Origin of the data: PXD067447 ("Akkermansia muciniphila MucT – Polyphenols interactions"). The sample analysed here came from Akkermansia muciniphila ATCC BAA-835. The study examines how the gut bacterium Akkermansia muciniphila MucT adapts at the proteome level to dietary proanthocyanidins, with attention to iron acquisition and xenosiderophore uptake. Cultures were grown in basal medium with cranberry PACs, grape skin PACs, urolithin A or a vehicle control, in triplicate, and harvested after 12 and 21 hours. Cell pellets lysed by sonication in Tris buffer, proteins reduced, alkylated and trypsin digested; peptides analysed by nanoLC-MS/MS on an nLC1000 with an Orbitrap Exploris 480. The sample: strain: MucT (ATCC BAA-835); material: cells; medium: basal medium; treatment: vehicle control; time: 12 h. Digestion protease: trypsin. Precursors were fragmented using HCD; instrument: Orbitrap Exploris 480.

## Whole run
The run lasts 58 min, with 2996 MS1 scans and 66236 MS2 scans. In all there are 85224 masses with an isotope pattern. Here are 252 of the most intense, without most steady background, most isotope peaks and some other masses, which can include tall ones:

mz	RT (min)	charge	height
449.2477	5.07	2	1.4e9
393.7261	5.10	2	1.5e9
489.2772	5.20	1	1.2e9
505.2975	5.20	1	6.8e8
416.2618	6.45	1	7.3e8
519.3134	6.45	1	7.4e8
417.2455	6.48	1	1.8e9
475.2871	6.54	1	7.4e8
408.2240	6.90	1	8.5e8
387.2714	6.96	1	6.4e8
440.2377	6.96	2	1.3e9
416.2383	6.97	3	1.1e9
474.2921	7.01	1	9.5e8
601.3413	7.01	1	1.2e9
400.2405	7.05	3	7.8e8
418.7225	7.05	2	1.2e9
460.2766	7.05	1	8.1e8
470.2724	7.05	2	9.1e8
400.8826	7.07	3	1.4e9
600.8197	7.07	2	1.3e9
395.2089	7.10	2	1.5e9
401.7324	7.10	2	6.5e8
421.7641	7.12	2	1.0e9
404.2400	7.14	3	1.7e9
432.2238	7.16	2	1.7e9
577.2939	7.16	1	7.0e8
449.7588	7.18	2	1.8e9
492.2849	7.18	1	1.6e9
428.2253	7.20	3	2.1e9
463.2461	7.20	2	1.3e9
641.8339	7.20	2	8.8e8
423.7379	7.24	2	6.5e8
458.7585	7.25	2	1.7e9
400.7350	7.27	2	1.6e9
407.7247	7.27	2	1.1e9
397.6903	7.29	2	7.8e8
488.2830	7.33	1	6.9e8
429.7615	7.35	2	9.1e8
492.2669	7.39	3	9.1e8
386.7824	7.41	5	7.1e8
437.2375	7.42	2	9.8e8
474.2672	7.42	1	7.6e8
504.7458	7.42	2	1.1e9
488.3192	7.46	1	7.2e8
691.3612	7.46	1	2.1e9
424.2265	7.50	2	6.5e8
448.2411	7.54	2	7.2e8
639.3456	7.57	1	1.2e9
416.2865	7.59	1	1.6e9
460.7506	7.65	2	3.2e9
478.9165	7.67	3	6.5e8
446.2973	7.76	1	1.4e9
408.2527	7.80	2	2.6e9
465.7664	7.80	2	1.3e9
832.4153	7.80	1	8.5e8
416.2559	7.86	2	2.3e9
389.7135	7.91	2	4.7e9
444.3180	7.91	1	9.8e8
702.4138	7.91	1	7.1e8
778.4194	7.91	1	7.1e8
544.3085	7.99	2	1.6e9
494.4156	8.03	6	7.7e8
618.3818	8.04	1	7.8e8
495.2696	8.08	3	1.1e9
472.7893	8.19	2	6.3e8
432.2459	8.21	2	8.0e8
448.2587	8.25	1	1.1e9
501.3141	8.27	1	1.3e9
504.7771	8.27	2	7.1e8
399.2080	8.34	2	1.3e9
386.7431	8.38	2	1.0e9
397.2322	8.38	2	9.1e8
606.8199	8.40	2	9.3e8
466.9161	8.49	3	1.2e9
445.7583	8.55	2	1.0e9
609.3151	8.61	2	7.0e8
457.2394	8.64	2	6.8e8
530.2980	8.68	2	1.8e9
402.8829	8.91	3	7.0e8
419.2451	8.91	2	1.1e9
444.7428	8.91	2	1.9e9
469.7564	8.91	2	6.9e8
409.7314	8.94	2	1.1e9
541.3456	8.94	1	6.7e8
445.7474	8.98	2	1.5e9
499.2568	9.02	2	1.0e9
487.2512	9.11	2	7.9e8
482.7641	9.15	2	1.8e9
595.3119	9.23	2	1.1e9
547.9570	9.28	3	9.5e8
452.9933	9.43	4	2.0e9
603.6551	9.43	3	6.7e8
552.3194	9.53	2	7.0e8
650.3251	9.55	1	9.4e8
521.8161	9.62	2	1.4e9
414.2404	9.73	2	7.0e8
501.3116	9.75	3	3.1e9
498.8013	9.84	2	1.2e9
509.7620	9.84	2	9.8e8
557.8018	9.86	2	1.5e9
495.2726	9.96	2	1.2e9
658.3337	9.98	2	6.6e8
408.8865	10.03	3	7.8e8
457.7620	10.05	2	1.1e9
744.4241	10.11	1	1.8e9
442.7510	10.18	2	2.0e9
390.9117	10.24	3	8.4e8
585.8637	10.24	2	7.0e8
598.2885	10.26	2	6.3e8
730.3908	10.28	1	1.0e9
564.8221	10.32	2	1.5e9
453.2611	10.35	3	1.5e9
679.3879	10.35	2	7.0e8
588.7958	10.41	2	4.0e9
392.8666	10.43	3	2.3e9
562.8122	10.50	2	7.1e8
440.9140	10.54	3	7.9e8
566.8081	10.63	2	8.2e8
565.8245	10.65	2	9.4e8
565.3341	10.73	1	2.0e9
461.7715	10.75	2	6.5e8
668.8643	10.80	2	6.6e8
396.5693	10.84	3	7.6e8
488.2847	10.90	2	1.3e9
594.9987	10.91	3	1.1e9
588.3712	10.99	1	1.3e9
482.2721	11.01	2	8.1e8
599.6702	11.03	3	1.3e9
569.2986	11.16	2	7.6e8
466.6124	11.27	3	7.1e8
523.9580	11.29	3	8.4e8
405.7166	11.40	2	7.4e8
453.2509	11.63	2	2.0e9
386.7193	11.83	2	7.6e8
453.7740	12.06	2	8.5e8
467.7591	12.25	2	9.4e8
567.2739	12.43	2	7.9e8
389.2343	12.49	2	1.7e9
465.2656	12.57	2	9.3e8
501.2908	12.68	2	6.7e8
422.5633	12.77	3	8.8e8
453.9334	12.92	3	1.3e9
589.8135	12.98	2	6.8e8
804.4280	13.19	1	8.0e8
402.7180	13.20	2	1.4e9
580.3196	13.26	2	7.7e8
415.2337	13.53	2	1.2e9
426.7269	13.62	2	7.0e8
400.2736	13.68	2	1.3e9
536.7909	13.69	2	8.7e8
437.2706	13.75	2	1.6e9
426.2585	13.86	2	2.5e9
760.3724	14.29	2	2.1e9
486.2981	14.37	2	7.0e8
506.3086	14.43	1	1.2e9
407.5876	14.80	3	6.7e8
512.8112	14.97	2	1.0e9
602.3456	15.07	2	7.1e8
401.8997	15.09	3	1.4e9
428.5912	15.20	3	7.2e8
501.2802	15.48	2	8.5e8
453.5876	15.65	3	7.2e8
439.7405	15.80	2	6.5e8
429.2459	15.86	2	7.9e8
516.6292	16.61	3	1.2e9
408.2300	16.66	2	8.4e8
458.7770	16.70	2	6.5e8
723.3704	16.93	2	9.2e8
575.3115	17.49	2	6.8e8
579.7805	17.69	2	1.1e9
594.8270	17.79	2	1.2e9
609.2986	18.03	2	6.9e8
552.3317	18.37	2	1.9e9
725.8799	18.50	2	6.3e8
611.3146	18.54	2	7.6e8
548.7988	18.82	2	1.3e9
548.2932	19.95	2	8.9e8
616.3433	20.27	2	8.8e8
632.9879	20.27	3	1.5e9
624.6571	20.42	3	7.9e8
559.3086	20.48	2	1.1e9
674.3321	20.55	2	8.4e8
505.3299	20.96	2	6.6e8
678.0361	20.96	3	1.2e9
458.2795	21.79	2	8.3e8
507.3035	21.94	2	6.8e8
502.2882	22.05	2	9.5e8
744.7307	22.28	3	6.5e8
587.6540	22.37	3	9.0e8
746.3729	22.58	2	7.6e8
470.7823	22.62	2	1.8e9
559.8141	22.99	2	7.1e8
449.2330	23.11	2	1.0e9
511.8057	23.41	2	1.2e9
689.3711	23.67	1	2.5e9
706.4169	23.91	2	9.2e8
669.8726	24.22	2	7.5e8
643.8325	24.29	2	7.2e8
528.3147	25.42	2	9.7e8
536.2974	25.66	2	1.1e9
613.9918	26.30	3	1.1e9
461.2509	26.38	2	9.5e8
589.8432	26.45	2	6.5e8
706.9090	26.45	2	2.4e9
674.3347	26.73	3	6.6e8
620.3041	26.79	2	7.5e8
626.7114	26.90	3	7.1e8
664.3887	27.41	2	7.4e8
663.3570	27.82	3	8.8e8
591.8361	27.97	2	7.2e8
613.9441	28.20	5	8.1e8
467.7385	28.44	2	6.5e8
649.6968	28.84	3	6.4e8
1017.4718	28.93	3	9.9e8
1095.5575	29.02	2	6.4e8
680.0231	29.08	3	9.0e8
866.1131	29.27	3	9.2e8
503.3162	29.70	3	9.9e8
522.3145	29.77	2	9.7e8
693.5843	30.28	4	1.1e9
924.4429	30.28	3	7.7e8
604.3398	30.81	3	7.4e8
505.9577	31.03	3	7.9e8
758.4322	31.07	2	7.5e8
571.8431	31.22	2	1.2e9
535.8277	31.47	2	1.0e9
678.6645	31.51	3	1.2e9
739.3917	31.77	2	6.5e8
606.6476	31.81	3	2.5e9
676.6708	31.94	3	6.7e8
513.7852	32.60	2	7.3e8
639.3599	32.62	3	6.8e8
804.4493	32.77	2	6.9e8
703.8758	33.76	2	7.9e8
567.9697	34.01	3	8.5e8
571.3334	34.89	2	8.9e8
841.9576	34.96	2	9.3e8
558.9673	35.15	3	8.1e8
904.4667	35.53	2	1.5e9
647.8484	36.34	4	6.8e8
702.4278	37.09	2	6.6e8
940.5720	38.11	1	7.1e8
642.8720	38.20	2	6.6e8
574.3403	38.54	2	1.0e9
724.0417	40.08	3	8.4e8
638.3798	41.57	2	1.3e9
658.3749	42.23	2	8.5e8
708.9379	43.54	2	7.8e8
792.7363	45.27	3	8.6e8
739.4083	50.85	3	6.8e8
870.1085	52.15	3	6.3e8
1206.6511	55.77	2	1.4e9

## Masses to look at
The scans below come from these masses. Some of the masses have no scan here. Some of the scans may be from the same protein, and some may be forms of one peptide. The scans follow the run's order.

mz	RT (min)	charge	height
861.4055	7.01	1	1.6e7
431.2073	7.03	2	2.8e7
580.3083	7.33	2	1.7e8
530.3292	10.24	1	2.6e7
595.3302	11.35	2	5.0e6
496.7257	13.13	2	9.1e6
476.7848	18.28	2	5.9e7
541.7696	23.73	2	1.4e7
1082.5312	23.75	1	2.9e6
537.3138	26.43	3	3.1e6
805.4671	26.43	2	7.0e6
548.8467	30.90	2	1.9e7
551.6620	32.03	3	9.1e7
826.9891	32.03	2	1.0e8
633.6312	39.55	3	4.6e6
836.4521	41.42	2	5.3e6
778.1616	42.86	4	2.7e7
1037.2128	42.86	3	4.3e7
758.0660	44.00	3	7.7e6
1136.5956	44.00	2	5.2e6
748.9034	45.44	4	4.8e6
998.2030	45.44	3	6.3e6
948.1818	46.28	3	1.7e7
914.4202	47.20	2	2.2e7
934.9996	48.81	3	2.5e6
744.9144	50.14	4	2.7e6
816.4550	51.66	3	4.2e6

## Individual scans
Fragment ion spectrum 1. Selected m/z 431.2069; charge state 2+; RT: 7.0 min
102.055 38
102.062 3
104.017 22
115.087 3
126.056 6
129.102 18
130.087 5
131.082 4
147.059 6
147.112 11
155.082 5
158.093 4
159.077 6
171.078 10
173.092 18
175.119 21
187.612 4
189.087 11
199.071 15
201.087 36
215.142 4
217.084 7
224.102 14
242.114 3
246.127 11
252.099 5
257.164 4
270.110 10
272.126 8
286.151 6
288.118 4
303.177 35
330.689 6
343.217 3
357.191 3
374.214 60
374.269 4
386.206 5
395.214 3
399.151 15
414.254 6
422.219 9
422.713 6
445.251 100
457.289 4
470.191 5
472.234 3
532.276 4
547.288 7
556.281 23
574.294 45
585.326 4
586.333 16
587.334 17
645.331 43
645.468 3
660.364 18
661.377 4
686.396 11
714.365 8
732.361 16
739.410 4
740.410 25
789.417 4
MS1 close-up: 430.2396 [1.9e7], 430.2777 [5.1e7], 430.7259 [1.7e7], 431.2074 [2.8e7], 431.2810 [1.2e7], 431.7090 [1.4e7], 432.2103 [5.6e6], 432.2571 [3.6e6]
What each peak is:
y1 175.12
y3 303.18
y4 374.21
y4 2+ 187.61
y5 445.25
y6 574.29
y7 645.33
y8 732.36
b2 217.08
b3 288.12
y1-NH3 158.09
y3-NH3 286.15
y4-NH3 357.19
y6-H2O 556.28
b2-H2O 199.07
b3-H2O 270.11
b4-H2O 399.15
b5-H2O 470.19
a1 102.06
a2 189.09
int SA-CO 131.08
int SA 159.08
int AE-CO 173.09
int AE 201.09
int AEA 272.13
Best hit: ESAEAAGAR (firm, 99%)

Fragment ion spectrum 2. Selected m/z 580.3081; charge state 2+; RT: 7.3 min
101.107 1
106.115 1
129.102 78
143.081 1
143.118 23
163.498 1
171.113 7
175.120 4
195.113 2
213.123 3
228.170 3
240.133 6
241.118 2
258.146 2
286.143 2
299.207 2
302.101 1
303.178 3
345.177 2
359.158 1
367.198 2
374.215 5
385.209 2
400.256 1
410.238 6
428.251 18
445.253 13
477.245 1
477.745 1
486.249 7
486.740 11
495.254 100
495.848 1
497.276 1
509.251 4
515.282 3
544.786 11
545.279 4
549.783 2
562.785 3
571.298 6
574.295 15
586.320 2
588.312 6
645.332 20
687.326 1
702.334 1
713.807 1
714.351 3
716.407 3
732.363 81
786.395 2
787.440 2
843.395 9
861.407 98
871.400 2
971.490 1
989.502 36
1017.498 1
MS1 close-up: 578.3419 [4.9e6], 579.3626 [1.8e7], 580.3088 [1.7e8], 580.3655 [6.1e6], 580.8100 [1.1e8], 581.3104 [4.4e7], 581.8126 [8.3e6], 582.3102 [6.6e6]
Compared with scan 1, the neutral mass is about 298.20 Da heavier. Shared peaks include that scan's y1, y3, y4, y5, y6, y7 and y8. Moved by the same mass: that scan's b2 to 515.28 (b5 here), b3 to 586.32 (b6 here).
What each peak is:
y1 175.12
y3 303.18
y4 374.22
y5 445.25
y6 574.30
y7 645.33
y8 732.36
y9 861.41
y10 989.50
y10 2+ 495.25
y11 2+ 544.79
b2 171.11
b3 299.21
b4 428.25
b5 515.28
b6 586.32
b8 786.40
y8-H2O 714.35
y9-H2O 843.40
y10-H2O 971.49
y10-H2O 2+ 486.25
y10-NH3 2+ 486.74
b4-H2O 410.24
b5-H2O 497.28
a2 143.12
a4 400.26
p-H2O 2+ 571.30
int AA 143.08
int VK 228.17
int KE-H2O 240.13
int KE 258.15
int KES 345.18
int SAEA 359.16
immonium K 101.11
Best hit: AVKESAEAAGAR (firm, 99%)

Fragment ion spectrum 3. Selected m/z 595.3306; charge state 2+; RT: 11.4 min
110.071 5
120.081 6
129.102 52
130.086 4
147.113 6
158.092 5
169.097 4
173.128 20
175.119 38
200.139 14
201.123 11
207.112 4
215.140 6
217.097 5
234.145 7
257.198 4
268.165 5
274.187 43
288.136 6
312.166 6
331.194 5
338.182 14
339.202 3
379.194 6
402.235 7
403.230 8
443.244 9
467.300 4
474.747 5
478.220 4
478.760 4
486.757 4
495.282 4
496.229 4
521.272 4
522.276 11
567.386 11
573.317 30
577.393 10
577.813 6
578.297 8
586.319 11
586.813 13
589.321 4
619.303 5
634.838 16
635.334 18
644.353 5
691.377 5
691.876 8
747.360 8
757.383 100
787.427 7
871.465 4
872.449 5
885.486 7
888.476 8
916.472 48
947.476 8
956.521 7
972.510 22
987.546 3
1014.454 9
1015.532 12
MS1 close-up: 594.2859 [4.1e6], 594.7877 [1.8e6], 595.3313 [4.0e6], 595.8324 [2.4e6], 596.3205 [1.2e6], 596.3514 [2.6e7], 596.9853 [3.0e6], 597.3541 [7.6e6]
What each peak is:
y1 175.12
y2 274.19
y3 403.23
y5 619.30
y7 888.48
b2 201.12
b7 787.43
b8 916.47
b9 1015.53
y1-NH3 158.09
y6-H2O 757.38
y6-H2O 2+ 379.19
y7-NH3 871.47
y8-NH3 972.51
y8-NH3 2+ 486.76
a2 173.13
a9 987.55
p-H2O 2+ 586.32
p-NH3 2+ 586.81
int TI 215.14
Best hit: TVTIRSEEVR (firm, 99%)

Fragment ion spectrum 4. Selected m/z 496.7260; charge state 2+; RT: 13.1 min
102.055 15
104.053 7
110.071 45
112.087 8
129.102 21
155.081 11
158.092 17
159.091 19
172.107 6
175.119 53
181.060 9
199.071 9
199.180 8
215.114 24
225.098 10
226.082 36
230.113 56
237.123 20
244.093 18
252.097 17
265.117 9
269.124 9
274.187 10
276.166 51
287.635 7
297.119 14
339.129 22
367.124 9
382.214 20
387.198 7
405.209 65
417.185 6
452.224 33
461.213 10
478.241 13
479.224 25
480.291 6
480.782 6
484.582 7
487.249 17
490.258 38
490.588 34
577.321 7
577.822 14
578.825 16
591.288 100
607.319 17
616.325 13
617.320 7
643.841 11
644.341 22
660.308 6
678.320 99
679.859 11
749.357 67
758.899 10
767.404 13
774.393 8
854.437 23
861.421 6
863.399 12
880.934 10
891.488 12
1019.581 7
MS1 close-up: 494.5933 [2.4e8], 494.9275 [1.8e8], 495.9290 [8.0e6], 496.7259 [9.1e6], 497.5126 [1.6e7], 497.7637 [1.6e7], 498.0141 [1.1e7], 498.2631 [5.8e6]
What each peak is:
y1 175.12
y2 276.17
y3 405.21
y4 591.29
y5 678.32
y6 749.36
y7 863.40
b2 244.09
y1-NH3 158.09
y3-H2O 387.20
y4-NH3 2+ 287.64
y5-H2O 660.31
b2-H2O 226.08
b3-H2O 297.12
a1 102.06
immonium R-NH3 112.09
immonium W 159.09
Best hit: ENASWETR (firm, 99%)

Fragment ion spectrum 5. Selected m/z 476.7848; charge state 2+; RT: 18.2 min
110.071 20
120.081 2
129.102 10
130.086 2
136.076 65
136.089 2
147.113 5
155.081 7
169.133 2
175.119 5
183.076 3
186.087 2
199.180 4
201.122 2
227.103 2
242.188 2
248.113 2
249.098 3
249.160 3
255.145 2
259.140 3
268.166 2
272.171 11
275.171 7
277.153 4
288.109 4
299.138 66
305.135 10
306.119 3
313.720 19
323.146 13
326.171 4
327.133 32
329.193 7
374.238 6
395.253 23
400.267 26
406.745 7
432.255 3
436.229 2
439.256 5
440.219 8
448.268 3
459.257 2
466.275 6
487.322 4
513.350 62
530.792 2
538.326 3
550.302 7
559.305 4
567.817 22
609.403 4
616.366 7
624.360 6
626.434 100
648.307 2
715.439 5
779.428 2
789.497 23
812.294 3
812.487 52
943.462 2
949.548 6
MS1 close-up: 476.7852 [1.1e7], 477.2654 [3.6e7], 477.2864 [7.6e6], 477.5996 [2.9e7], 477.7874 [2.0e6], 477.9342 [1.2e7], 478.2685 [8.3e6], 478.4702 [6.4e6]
What each peak is:
y1 175.12
y2 272.17
y3 400.27
y4 513.35
y5 626.43
y5 2+ 313.72
y6 789.50
y6 2+ 395.25
b2 327.13
b3 440.22
y2-NH3 255.15
y5-NH3 609.40
a2 299.14
int IK 242.19
int YL-CO 249.16
int YL 277.15
immonium Y 136.08
Best hit: YYLIKPR (firm, 99%)

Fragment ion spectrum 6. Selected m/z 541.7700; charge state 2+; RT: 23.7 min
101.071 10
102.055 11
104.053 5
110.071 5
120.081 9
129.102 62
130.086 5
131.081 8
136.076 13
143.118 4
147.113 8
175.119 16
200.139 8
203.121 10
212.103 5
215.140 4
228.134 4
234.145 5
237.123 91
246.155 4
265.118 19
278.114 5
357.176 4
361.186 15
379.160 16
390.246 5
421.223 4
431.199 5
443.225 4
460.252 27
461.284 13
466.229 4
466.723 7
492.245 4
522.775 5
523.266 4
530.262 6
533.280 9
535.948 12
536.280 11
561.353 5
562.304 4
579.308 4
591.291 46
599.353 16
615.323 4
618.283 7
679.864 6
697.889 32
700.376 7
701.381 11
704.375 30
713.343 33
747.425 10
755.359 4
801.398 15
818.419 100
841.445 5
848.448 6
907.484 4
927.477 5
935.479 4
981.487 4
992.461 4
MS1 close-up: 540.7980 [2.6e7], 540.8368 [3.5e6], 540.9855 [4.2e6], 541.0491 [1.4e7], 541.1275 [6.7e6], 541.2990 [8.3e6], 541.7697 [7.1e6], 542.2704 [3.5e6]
What each peak is:
y1 175.12
y3 361.19
y4 460.25
y5 591.29
y6 704.38
y7 818.42
y8 981.49
b2 265.12
b3 379.16
b4 492.25
y4-NH3 443.23
y7-NH3 801.40
a2 237.12
int NL-CO 200.14
int NL 228.13
int YN 278.11
immonium E 102.06
immonium M 104.05
immonium Y 136.08
Best hit: TYNLMVGER (firm, 99%)

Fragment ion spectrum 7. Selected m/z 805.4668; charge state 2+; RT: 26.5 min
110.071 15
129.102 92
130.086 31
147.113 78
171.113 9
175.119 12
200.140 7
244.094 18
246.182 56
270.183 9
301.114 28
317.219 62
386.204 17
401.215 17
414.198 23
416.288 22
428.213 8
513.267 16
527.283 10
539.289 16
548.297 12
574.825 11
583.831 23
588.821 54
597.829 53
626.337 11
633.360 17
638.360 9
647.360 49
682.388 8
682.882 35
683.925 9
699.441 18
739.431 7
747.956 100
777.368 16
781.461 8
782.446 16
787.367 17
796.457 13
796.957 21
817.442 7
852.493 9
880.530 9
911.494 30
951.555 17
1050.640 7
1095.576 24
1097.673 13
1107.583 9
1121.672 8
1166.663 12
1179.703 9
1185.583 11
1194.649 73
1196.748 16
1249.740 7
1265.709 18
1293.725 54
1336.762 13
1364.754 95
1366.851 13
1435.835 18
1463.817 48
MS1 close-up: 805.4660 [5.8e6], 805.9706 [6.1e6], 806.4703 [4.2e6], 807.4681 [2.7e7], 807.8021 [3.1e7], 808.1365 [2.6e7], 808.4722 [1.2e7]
What each peak is:
y1 147.11
y2 246.18
y3 317.22
y4 416.29
y7 699.44
y10 1097.67
y11 1196.75
y13 1366.85
y13 2+ 683.93
y14 2+ 747.96
b2 244.09
b3 301.11
b4 414.20
b5 513.27
b7 782.45
b8 911.49
b10 1095.58
b10 2+ 548.30
b11 1194.65
b11 2+ 597.83
b12 1293.73
b12 2+ 647.36
b13 1364.75
b13 2+ 682.88
b14 1463.82
y1-H2O 129.10
y1-NH3 130.09
y11-NH3 1179.70
b10-H2O 2+ 539.29
b11-H2O 2+ 588.82
b12-H2O 2+ 638.36
a4 386.20
a13 1336.76
a14 1435.84
p-H2O 2+ 796.46
p-NH3 2+ 796.96
int GI 171.11
int GIV 270.18
Best hit: DQGIVLREPSVVAVK (firm, 99%)

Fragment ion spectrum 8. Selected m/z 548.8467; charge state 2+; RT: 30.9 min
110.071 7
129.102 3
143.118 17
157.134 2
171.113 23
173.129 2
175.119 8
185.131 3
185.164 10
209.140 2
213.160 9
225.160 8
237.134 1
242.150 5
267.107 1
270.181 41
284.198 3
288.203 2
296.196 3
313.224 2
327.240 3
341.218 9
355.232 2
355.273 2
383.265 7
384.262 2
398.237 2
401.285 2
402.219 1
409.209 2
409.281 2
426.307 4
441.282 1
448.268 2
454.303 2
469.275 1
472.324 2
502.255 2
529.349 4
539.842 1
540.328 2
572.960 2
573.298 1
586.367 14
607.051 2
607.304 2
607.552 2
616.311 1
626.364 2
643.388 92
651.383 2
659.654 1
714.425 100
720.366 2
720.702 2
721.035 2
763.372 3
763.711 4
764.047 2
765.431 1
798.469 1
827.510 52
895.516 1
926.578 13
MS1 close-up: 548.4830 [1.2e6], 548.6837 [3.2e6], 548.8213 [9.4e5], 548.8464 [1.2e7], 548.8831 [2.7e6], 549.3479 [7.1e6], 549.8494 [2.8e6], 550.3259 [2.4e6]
What each peak is:
y1 175.12
y2 288.20
y3 401.29
y4 472.32
y5 529.35
y6 586.37
y7 643.39
y8 714.43
y9 827.51
y10 926.58
b2 171.11
b3 270.18
b4 383.27
b5 454.30
y3-NH3 384.26
y7-NH3 626.36
a2 143.12
a4 355.27
a5 426.31
p-H2O 2+ 539.84
p-NH3 2+ 540.33
int IV-CO 185.16
int IV 213.16
int LAG 242.15
int VLA 284.20
int VLAG 341.22
int GALL 355.23
Best hit: GIVLAGGGALLR (firm, 99%)

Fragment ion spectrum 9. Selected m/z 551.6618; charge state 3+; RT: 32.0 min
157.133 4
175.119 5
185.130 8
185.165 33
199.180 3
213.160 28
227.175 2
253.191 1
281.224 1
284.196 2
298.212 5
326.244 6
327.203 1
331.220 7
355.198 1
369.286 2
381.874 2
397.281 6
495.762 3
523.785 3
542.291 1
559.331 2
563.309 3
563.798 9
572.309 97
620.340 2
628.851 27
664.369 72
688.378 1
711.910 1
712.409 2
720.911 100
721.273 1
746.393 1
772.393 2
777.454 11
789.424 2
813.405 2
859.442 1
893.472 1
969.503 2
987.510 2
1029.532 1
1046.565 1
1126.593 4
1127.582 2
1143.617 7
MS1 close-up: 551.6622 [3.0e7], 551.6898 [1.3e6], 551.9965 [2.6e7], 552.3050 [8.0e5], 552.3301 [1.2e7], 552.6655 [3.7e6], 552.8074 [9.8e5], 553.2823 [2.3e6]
What each peak is:
y1 175.12
y2 331.22
y4 559.33
y5 688.38
y6 789.42
y9 1046.57
y9 2+ 523.79
y10 1143.62
y10 2+ 572.31
y11 2+ 628.85
y12 2+ 664.37
y13 2+ 720.91
y14 2+ 777.45
b2 213.16
b3 326.24
b4 397.28
y6-NH3 772.39
y9-NH3 1029.53
y10-NH3 1126.59
y10-H2O 2+ 563.31
y10-NH3 2+ 563.80
y11-NH3 2+ 620.34
y13-H2O 2+ 711.91
a2 185.17
a4 369.29
int IA-CO 157.13
int IA 185.13
int LI-CO 199.18
int LI 227.18
int LIA 298.21
int IPSG 355.20
y13-H2O 2+ isotope 712.41
Best hit: VLIAIPSGITEVERR (firm, 99%)

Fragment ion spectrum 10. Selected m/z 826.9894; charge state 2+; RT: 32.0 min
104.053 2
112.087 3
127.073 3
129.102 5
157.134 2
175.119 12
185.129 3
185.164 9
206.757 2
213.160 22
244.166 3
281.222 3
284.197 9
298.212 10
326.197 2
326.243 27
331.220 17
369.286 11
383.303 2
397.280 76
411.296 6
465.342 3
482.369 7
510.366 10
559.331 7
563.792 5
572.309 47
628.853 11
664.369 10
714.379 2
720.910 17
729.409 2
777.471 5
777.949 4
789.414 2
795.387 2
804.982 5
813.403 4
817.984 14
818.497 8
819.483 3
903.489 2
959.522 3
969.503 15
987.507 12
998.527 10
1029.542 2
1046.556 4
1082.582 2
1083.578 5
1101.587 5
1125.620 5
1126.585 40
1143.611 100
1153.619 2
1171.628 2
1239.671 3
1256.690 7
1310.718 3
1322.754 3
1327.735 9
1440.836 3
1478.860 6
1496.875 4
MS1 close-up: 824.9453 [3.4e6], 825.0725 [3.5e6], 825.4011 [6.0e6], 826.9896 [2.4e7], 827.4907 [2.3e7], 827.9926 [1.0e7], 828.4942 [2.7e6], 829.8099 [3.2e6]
The same neutral mass as scan 9, at another charge and at about the same time. Shared peaks include scan 9's y4, y6, y9, y10, y10 2+, y11 2+, y12 2+ and y13 2+.
What each peak is:
y1 175.12
y2 331.22
y4 559.33
y6 789.41
y8 959.52
y9 1046.56
y10 1143.61
y10 2+ 572.31
y11 1256.69
y11 2+ 628.85
y12 1327.74
y12 2+ 664.37
y13 2+ 720.91
b2 213.16
b3 326.24
b4 397.28
b5 510.37
b13 1322.75
b14 1478.86
y9-NH3 1029.54
y10-NH3 1126.59
y10-NH3 2+ 563.79
y11-NH3 1239.67
y12-NH3 1310.72
a2 185.16
a4 369.29
a5 482.37
p-H2O 2+ 817.98
int IA-CO 157.13
int IA 185.13
int LIA 298.21
int LIAI 411.30
immonium R-NH3 112.09
Best hit: VLIAIPSGITEVERR (firm, 99%)

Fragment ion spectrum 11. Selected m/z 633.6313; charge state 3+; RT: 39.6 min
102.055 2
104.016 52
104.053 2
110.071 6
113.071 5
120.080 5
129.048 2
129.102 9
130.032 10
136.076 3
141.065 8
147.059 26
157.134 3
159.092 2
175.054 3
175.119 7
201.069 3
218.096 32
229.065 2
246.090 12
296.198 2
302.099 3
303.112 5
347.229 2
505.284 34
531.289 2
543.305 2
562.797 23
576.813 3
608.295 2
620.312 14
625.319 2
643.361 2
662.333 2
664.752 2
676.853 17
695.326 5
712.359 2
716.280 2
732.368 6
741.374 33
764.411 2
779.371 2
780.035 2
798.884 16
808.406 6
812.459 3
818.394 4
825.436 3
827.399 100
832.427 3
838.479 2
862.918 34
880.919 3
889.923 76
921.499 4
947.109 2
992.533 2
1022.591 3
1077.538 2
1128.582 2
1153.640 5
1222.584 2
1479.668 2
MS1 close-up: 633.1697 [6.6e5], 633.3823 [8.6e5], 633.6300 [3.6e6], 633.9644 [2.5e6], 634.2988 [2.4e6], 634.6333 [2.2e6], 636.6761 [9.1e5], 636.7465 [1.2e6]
What each peak is:
y1 175.12
y4 625.32
y5 712.36
y6 825.44
y8 2+ 505.28
y9 2+ 562.80
y10 2+ 620.31
y11 2+ 676.85
y12 2+ 741.37
y13 2+ 798.88
y14 2+ 827.40
y15 2+ 862.92
b2 246.09
b3 303.11
y4-NH3 608.30
y5-NH3 695.33
y6-NH3 808.41
y7-NH3 921.50
y8-NH3 992.53
y10-NH3 1222.58
y12-H2O 2+ 732.37
y14-H2O 2+ 818.39
a1 147.06
a2 218.10
int GDE 302.10
immonium E 102.06
immonium M 104.05
immonium Y 136.08
Best hit: C[Propionamide]AGDELDDAIISYMRR (good, 90%)

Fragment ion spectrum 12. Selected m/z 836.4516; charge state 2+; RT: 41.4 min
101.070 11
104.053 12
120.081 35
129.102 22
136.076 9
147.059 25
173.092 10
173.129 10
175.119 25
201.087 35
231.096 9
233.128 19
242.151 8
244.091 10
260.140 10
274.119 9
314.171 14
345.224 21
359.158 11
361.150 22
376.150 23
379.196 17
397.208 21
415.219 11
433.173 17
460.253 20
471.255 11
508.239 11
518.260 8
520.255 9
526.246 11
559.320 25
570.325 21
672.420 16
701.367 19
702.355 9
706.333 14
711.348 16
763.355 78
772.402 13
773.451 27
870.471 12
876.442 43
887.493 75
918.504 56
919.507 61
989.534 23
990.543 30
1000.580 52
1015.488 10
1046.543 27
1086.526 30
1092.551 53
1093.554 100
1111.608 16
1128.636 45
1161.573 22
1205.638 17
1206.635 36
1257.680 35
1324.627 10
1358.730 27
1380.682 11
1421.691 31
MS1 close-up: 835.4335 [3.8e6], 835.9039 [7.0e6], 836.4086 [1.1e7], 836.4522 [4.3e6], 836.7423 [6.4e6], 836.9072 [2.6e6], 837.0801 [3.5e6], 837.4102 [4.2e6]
What each peak is:
y1 175.12
y3 345.22
y4 460.25
y5 559.32
y7 773.45
y8 887.49
y9 1000.58
y10 1128.64
y11 1257.68
y12 1358.73
b2 201.09
b3 314.17
b4 415.22
y8-NH3 870.47
y10-NH3 1111.61
b4-H2O 397.21
b5-H2O 526.25
a2 173.09
int TEQ 359.16
immonium Q 101.07
Best hit: EALTEQLNTIVDAVR (firm, 99%)

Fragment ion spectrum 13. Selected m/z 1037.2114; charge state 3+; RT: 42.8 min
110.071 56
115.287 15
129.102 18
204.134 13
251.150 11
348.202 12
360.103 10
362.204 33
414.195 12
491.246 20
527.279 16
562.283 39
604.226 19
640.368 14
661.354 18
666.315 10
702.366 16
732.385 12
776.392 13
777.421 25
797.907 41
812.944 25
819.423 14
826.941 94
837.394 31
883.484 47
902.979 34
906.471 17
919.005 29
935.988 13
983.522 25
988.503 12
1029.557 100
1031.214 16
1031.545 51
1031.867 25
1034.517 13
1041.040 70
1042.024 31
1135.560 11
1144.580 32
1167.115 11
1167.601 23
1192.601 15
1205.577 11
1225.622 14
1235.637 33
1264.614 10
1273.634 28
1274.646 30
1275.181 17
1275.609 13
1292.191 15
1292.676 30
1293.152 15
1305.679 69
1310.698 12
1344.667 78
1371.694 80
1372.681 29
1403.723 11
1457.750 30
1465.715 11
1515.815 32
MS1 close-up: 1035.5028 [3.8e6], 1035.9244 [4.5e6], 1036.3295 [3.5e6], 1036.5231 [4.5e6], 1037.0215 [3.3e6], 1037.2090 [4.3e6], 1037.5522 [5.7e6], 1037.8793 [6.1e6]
What each peak is:
y2 204.13
y4 362.20
y5 491.25
y6 562.28
y7 661.35
y8 732.39
y9 819.42
y11 1029.56
y12 1144.58
y13 1273.63
y14 1344.67
y15 1457.75
y16 2+ 797.91
y18 2+ 902.98
y23 2+ 1167.12
y24 2+ 1235.64
y25 2+ 1292.19
b4 414.20
b5 527.28
b6 640.37
b7 777.42
b8 906.47
b9 1034.52
b10 1135.56
b11 1192.60
b12 1305.68
b14 1515.82
b15 2+ 826.94
b16 2+ 883.48
b17 2+ 919.01
b18 2+ 983.52
b19 2+ 1041.04
y1-H2O 129.10
y27-H2O 2+ 1403.72
p-H2O 3+ 1031.21
p-NH3 3+ 1031.55
int LH 251.15
int PIH 348.20
immonium H 110.07
y13 isotope 1274.65
Best hit: GLDQLLHEQTGLPIHIAEDPLSAVAEGTGK (firm, 99%)

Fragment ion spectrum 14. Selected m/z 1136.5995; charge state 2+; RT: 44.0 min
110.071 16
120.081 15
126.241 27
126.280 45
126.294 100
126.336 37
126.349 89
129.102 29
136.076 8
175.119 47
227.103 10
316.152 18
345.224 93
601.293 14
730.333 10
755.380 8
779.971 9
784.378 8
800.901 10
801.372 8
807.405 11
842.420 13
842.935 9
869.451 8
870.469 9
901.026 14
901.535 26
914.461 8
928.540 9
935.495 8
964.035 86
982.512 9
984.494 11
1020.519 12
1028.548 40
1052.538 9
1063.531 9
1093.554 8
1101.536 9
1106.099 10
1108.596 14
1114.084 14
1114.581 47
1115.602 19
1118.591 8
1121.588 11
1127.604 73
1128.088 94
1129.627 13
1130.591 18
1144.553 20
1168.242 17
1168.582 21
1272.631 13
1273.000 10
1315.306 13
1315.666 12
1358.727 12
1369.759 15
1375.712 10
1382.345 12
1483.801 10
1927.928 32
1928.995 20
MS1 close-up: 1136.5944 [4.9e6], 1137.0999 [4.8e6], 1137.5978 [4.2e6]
Against scan 12, the neutral mass is about 600.30 Da heavier. The peaks in common include scan 12's y1, y3 and y12. Moved by the same mass: that scan's b2 to 801.37 (b7 here), b3 to 914.46 (b8 here).
What each peak is:
y1 175.12
y3 345.22
y12 1358.73
y17 2+ 964.04
y18 2+ 1028.55
b5 601.29
b6 730.33
b7 801.37
b8 914.46
b10 1144.55
b11 1272.63
b14 2+ 800.90
b17 1927.93
y8-NH3 870.47
p-H2O 2+ 1127.60
p-NH3 2+ 1128.09
Best hit: SEEVREALTEQLNTIVDAVR (firm, 99%)

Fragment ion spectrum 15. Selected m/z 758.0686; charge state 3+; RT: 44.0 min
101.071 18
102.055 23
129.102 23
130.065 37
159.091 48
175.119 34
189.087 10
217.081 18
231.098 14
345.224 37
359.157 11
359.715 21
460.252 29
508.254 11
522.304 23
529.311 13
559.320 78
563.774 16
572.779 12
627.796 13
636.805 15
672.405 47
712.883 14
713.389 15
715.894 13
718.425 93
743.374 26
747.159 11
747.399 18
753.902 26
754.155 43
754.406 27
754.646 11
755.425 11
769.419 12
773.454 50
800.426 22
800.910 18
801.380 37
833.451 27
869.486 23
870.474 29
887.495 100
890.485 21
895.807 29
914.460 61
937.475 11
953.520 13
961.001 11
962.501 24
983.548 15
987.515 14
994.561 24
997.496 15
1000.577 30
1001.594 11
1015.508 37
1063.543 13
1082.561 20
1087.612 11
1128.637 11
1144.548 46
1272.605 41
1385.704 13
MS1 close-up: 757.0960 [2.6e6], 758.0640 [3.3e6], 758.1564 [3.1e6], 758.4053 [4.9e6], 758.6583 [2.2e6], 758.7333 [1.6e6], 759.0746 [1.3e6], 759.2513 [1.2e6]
The same neutral mass as scan 14, in a different charge state and at about the same time. Recurring here: that scan's b7, b8, b10, b11, y1 and y3.
What each peak is:
y1 175.12
y3 345.22
y4 460.25
y5 559.32
y6 672.41
y7 773.45
y8 887.50
y9 1000.58
y10 1128.64
b2 217.08
b7 801.38
b8 914.46
b9 1015.51
b9 2+ 508.25
b10 1144.55
b10 2+ 572.78
b11 1272.61
b11 2+ 636.81
b12 1385.70
y8-H2O 869.49
y8-NH3 870.47
y9-NH3 983.55
b9-H2O 997.50
b10-H2O 2+ 563.77
b11-H2O 2+ 627.80
a2 189.09
a9 987.52
int TE 231.10
int TEQ 359.16
immonium Q 101.07
immonium E 102.06
Best hit: SEEVREALTEQLNTIVDAVR (firm, 99%)
Likely co-fragmented peptide: NIVRELNNEKVDILEWTEDPVTFVR (4+), giving y4 522.30, y6 718.43, y7 833.45, b8 953.52, y9 1063.54, b9 1082.56

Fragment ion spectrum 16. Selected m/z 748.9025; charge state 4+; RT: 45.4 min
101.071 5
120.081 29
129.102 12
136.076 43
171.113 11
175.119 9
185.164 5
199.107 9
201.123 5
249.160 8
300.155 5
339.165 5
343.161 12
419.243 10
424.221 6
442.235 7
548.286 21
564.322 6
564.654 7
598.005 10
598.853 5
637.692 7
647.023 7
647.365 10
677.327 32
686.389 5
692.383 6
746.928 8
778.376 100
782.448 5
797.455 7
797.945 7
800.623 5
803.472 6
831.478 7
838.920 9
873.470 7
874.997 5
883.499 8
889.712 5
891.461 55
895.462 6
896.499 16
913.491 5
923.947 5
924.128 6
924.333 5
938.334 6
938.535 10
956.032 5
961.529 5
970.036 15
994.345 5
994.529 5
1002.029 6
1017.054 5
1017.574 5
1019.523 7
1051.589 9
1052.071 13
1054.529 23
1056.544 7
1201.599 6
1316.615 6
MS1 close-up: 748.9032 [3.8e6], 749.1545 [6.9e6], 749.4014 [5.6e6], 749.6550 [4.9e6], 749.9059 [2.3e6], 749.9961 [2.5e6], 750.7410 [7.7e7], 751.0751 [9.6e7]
What each peak is:
y1 175.12
y3 419.24
y4 548.29
y5 677.33
y5 2+ 339.17
y6 778.38
y7 891.46
y8 1054.53
y9 1201.60
y10 1316.62
b2 199.11
b4 343.16
b5 442.24
b9 883.50
b15 2+ 746.93
b16 2+ 803.47
b18 2+ 896.50
b18 3+ 598.01
b19 2+ 970.04
b19 3+ 647.02
b5-H2O 424.22
b19-NH3 2+ 961.53
a2 171.11
int VT 201.12
int IAD 300.16
immonium F 120.08
immonium Y 136.08
Best hit: TPGSVTAIRPLKDGVIADFYITEEMLR (firm, 99%)

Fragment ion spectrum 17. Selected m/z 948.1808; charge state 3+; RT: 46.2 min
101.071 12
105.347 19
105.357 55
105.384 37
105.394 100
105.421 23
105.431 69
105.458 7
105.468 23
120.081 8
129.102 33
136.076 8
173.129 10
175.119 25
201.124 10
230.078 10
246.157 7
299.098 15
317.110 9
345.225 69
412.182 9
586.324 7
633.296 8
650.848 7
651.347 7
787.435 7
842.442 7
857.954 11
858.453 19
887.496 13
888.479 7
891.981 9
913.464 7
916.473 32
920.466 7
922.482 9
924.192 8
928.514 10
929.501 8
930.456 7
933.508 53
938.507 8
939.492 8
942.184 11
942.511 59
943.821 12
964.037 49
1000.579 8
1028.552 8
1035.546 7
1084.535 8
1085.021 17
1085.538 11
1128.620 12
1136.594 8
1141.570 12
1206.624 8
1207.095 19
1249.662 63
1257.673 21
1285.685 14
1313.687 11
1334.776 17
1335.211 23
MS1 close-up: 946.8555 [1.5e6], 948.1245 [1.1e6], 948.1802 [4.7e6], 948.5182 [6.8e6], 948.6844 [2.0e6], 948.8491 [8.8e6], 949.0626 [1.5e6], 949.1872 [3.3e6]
Relative to scan 14, this peptide measures about 570.34 Da heavier. Shared peaks include that scan's y1, y3, y17 2+ and y18 2+.
What each peak is:
y1 175.12
y3 345.23
y8 887.50
y9 1000.58
y11 1257.67
y17 2+ 964.04
y18 2+ 1028.55
y20 2+ 1136.59
b2 201.12
b7 787.44
b8 916.47
b10 2+ 586.32
b11 2+ 650.85
b15 2+ 857.95
b18 2+ 1035.55
b22 2+ 1249.66
b16-NH3 2+ 913.46
a2 173.13
a8 888.48
p-H2O 3+ 942.18
p-NH3 3+ 942.51
immonium Q 101.07
b11 2+ isotope 651.35
b15 2+ isotope 858.45
Best hit: TVTIRSEEVREALTEQLNTIVDAVR (firm, 99%)

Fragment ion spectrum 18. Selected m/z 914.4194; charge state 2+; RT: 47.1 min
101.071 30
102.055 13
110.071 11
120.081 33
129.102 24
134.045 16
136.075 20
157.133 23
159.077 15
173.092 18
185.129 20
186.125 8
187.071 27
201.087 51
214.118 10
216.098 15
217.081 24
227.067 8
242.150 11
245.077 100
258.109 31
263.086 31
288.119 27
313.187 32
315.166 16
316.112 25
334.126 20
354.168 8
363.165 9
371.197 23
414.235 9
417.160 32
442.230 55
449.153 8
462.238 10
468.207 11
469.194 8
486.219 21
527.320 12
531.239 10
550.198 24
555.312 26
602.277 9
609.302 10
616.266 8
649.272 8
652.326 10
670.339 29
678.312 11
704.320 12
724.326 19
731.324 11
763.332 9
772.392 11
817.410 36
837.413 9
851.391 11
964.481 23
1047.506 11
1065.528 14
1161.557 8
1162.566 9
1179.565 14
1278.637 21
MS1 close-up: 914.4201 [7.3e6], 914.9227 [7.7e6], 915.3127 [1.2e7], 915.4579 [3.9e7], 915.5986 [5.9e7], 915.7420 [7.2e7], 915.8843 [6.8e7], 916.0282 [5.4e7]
What each peak is:
y1 134.05
y2 263.09
y3 334.13
y4 449.15
y5 550.20
y6 649.27
b2 185.13
b3 313.19
b4 442.23
b5 555.31
b6 670.34
b7 817.41
b8 964.48
b9 1065.53
b10 1179.57
b11 1278.64
y2-H2O 245.08
y3-H2O 316.11
b6-H2O 652.33
b9-H2O 1047.51
b10-H2O 1161.56
a2 157.13
a4 414.24
a5 527.32
int DA-CO 159.08
int AE-CO 173.09
int NV-CO 186.13
int DA 187.07
int AE 201.09
int NV 214.12
int TN 216.10
int TD 217.08
int LQ 242.15
int QE 258.11
int TDA 288.12
int TNV 315.17
int FTN 363.17
int TDAE 417.16
int FTNV 462.24
int QELD 486.22
immonium Q 101.07
immonium E 102.06
immonium F 120.08
b10-H2O isotope 1162.57
Best hit: ALQELDFFTNVTDAED (firm, 99%)

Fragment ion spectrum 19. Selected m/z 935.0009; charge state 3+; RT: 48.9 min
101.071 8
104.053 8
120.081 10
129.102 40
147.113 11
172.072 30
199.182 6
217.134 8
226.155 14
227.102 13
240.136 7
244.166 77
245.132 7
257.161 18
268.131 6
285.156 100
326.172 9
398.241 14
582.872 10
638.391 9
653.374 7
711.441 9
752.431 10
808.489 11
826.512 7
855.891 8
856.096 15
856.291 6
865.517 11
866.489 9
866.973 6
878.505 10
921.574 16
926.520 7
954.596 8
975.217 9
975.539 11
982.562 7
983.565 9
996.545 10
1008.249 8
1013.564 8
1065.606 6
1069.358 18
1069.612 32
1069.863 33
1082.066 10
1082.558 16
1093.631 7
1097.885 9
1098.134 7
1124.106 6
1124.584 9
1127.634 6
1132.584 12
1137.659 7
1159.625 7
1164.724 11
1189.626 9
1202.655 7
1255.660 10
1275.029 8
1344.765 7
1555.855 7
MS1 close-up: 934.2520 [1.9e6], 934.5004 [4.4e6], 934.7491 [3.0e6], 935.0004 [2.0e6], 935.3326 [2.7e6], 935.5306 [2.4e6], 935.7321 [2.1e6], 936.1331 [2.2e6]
What each peak is: no ion series assigned
Best hit: unidentified

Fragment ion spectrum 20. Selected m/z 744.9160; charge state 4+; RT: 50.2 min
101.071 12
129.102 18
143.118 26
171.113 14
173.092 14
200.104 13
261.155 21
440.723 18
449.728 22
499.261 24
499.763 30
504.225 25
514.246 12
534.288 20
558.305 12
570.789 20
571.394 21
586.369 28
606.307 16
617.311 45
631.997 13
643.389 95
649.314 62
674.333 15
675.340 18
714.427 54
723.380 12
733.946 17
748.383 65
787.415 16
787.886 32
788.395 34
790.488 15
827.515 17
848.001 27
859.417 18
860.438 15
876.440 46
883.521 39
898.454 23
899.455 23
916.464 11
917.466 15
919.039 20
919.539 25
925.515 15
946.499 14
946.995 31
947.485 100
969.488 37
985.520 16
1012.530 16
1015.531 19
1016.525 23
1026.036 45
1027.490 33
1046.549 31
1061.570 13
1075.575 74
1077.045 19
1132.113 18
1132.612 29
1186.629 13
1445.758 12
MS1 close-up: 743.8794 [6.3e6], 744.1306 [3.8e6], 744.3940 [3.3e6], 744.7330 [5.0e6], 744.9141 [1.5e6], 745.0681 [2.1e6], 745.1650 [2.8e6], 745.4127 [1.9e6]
Relative to scan 8, the neutral mass is about 1879.96 Da heavier. The peaks in common include that scan's y6, y7, y8 and y9.
What each peak is:
y6 586.37
y7 643.39
y8 714.43
y9 827.52
y15 2+ 733.95
y16 2+ 790.49
y17 2+ 848.00
y18 2+ 883.52
y19 2+ 919.04
y27 3+ 925.52
b8 898.45
b8 2+ 449.73
b9 1027.49
b9 2+ 514.25
b10 2+ 570.79
b11 2+ 606.31
b18 2+ 969.49
b19 2+ 1026.04
b20 2+ 1075.58
b21 2+ 1132.11
b8-H2O 2+ 440.72
b8 isotope 899.46
y19 2+ isotope 919.54
b21 2+ isotope 1132.61
Best hit: TTLERCPPELAADLVDRGIVLAGGGALLR (firm, 99%)
Likely co-fragmented peptide: GIPFMQIPTTVVAQVDSSVGGK (3+), giving b2 171.11, y3 261.16, y6 534.29, y7 649.31, b6 674.33, y8 748.38, b7 787.42, y9 876.44, y10 947.49, b9 985.52, y11 1046.55

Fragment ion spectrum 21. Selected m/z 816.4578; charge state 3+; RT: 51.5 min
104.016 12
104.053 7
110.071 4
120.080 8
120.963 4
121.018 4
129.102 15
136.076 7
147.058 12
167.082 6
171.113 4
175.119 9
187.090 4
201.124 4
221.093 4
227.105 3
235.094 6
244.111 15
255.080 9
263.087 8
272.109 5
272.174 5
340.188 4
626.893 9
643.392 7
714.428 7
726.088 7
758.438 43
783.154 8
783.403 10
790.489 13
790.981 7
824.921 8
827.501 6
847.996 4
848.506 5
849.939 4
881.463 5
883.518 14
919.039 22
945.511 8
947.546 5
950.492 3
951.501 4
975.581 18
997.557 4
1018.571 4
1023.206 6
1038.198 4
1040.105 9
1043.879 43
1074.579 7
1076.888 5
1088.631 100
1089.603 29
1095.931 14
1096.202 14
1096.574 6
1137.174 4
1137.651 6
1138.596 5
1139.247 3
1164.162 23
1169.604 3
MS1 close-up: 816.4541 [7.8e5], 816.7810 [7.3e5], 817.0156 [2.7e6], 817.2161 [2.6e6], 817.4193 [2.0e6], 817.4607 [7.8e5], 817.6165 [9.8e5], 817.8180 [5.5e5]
Relative to scan 20, the neutral mass is about 529.28 Da lighter. Shared peaks include scan 20's y7, y8, y9, y16 2+, y17 2+, y18 2+ and y19 2+.
What each peak is:
y1 175.12
y7 643.39
y8 714.43
y9 827.50
y13 2+ 626.89
y16 2+ 790.49
y17 2+ 848.00
y18 2+ 883.52
y19 2+ 919.04
y20 2+ 975.58
y21 2+ 1040.11
y22 2+ 1088.63
y22 3+ 726.09
y23 2+ 1137.17
y23 3+ 758.44
b2 272.11
b19-NH3 2+ 951.50
a1 147.06
a2 244.11
int PEL 340.19
Best hit: C[Propionamide]PPELAADLVDRGIVLAGGGALLR (good, 90%)

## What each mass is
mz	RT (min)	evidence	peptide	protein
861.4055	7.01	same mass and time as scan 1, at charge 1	ESAEAAGAR	mreB
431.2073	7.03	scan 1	ESAEAAGAR	mreB
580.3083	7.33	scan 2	AVKESAEAAGAR	mreB
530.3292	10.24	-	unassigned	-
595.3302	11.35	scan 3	TVTIRSEEVR	mreB
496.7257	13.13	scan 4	ENASWETR	Glycosyltransferase family 1 protein (B2UPL6)
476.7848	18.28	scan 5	YYLIKPR	mreB
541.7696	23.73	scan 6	TYNLMVGER	mreB
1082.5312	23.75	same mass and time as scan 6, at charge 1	TYNLMVGER	mreB
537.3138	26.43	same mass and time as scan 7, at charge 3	DQGIVLREPSVVAVK	mreB
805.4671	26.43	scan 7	DQGIVLREPSVVAVK	mreB
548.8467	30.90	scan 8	GIVLAGGGALLR	mreB
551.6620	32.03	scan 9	VLIAIPSGITEVERR	mreB
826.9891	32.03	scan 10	VLIAIPSGITEVERR	mreB
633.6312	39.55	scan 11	C[Propionamide]AGDELDDAIISYMRR	mreB
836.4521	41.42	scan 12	EALTEQLNTIVDAVR	mreB
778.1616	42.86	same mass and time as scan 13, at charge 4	GLDQLLHEQTGLPIHIAEDPLSAVAEGTGK	mreB
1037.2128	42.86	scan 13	GLDQLLHEQTGLPIHIAEDPLSAVAEGTGK	mreB
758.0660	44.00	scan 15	SEEVREALTEQLNTIVDAVR	mreB
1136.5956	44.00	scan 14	SEEVREALTEQLNTIVDAVR	mreB
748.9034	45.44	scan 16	TPGSVTAIRPLKDGVIADFYITEEMLR	mreB
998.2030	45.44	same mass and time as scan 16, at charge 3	TPGSVTAIRPLKDGVIADFYITEEMLR	mreB
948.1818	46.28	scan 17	TVTIRSEEVREALTEQLNTIVDAVR	mreB
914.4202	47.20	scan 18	ALQELDFFTNVTDAED	mreB
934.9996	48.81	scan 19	unassigned	-
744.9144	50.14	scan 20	TTLERCPPELAADLVDRGIVLAGGGALLR	mreB
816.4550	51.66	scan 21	C[Propionamide]PPELAADLVDRGIVLAGGGALLR	mreB

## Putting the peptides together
- Scans 1, 2, 3, 5, 6, 7, 8, 9, 10, 11, 12, 13, 14, 15, 16, 17, 18, 20 and 21: 17 peptides of Cell shape-determining protein MreB (mreB, B2UP08). These scans cover residues 31-45, 63-89, 99-132, 185-209 and 244-343 of its 343 residues.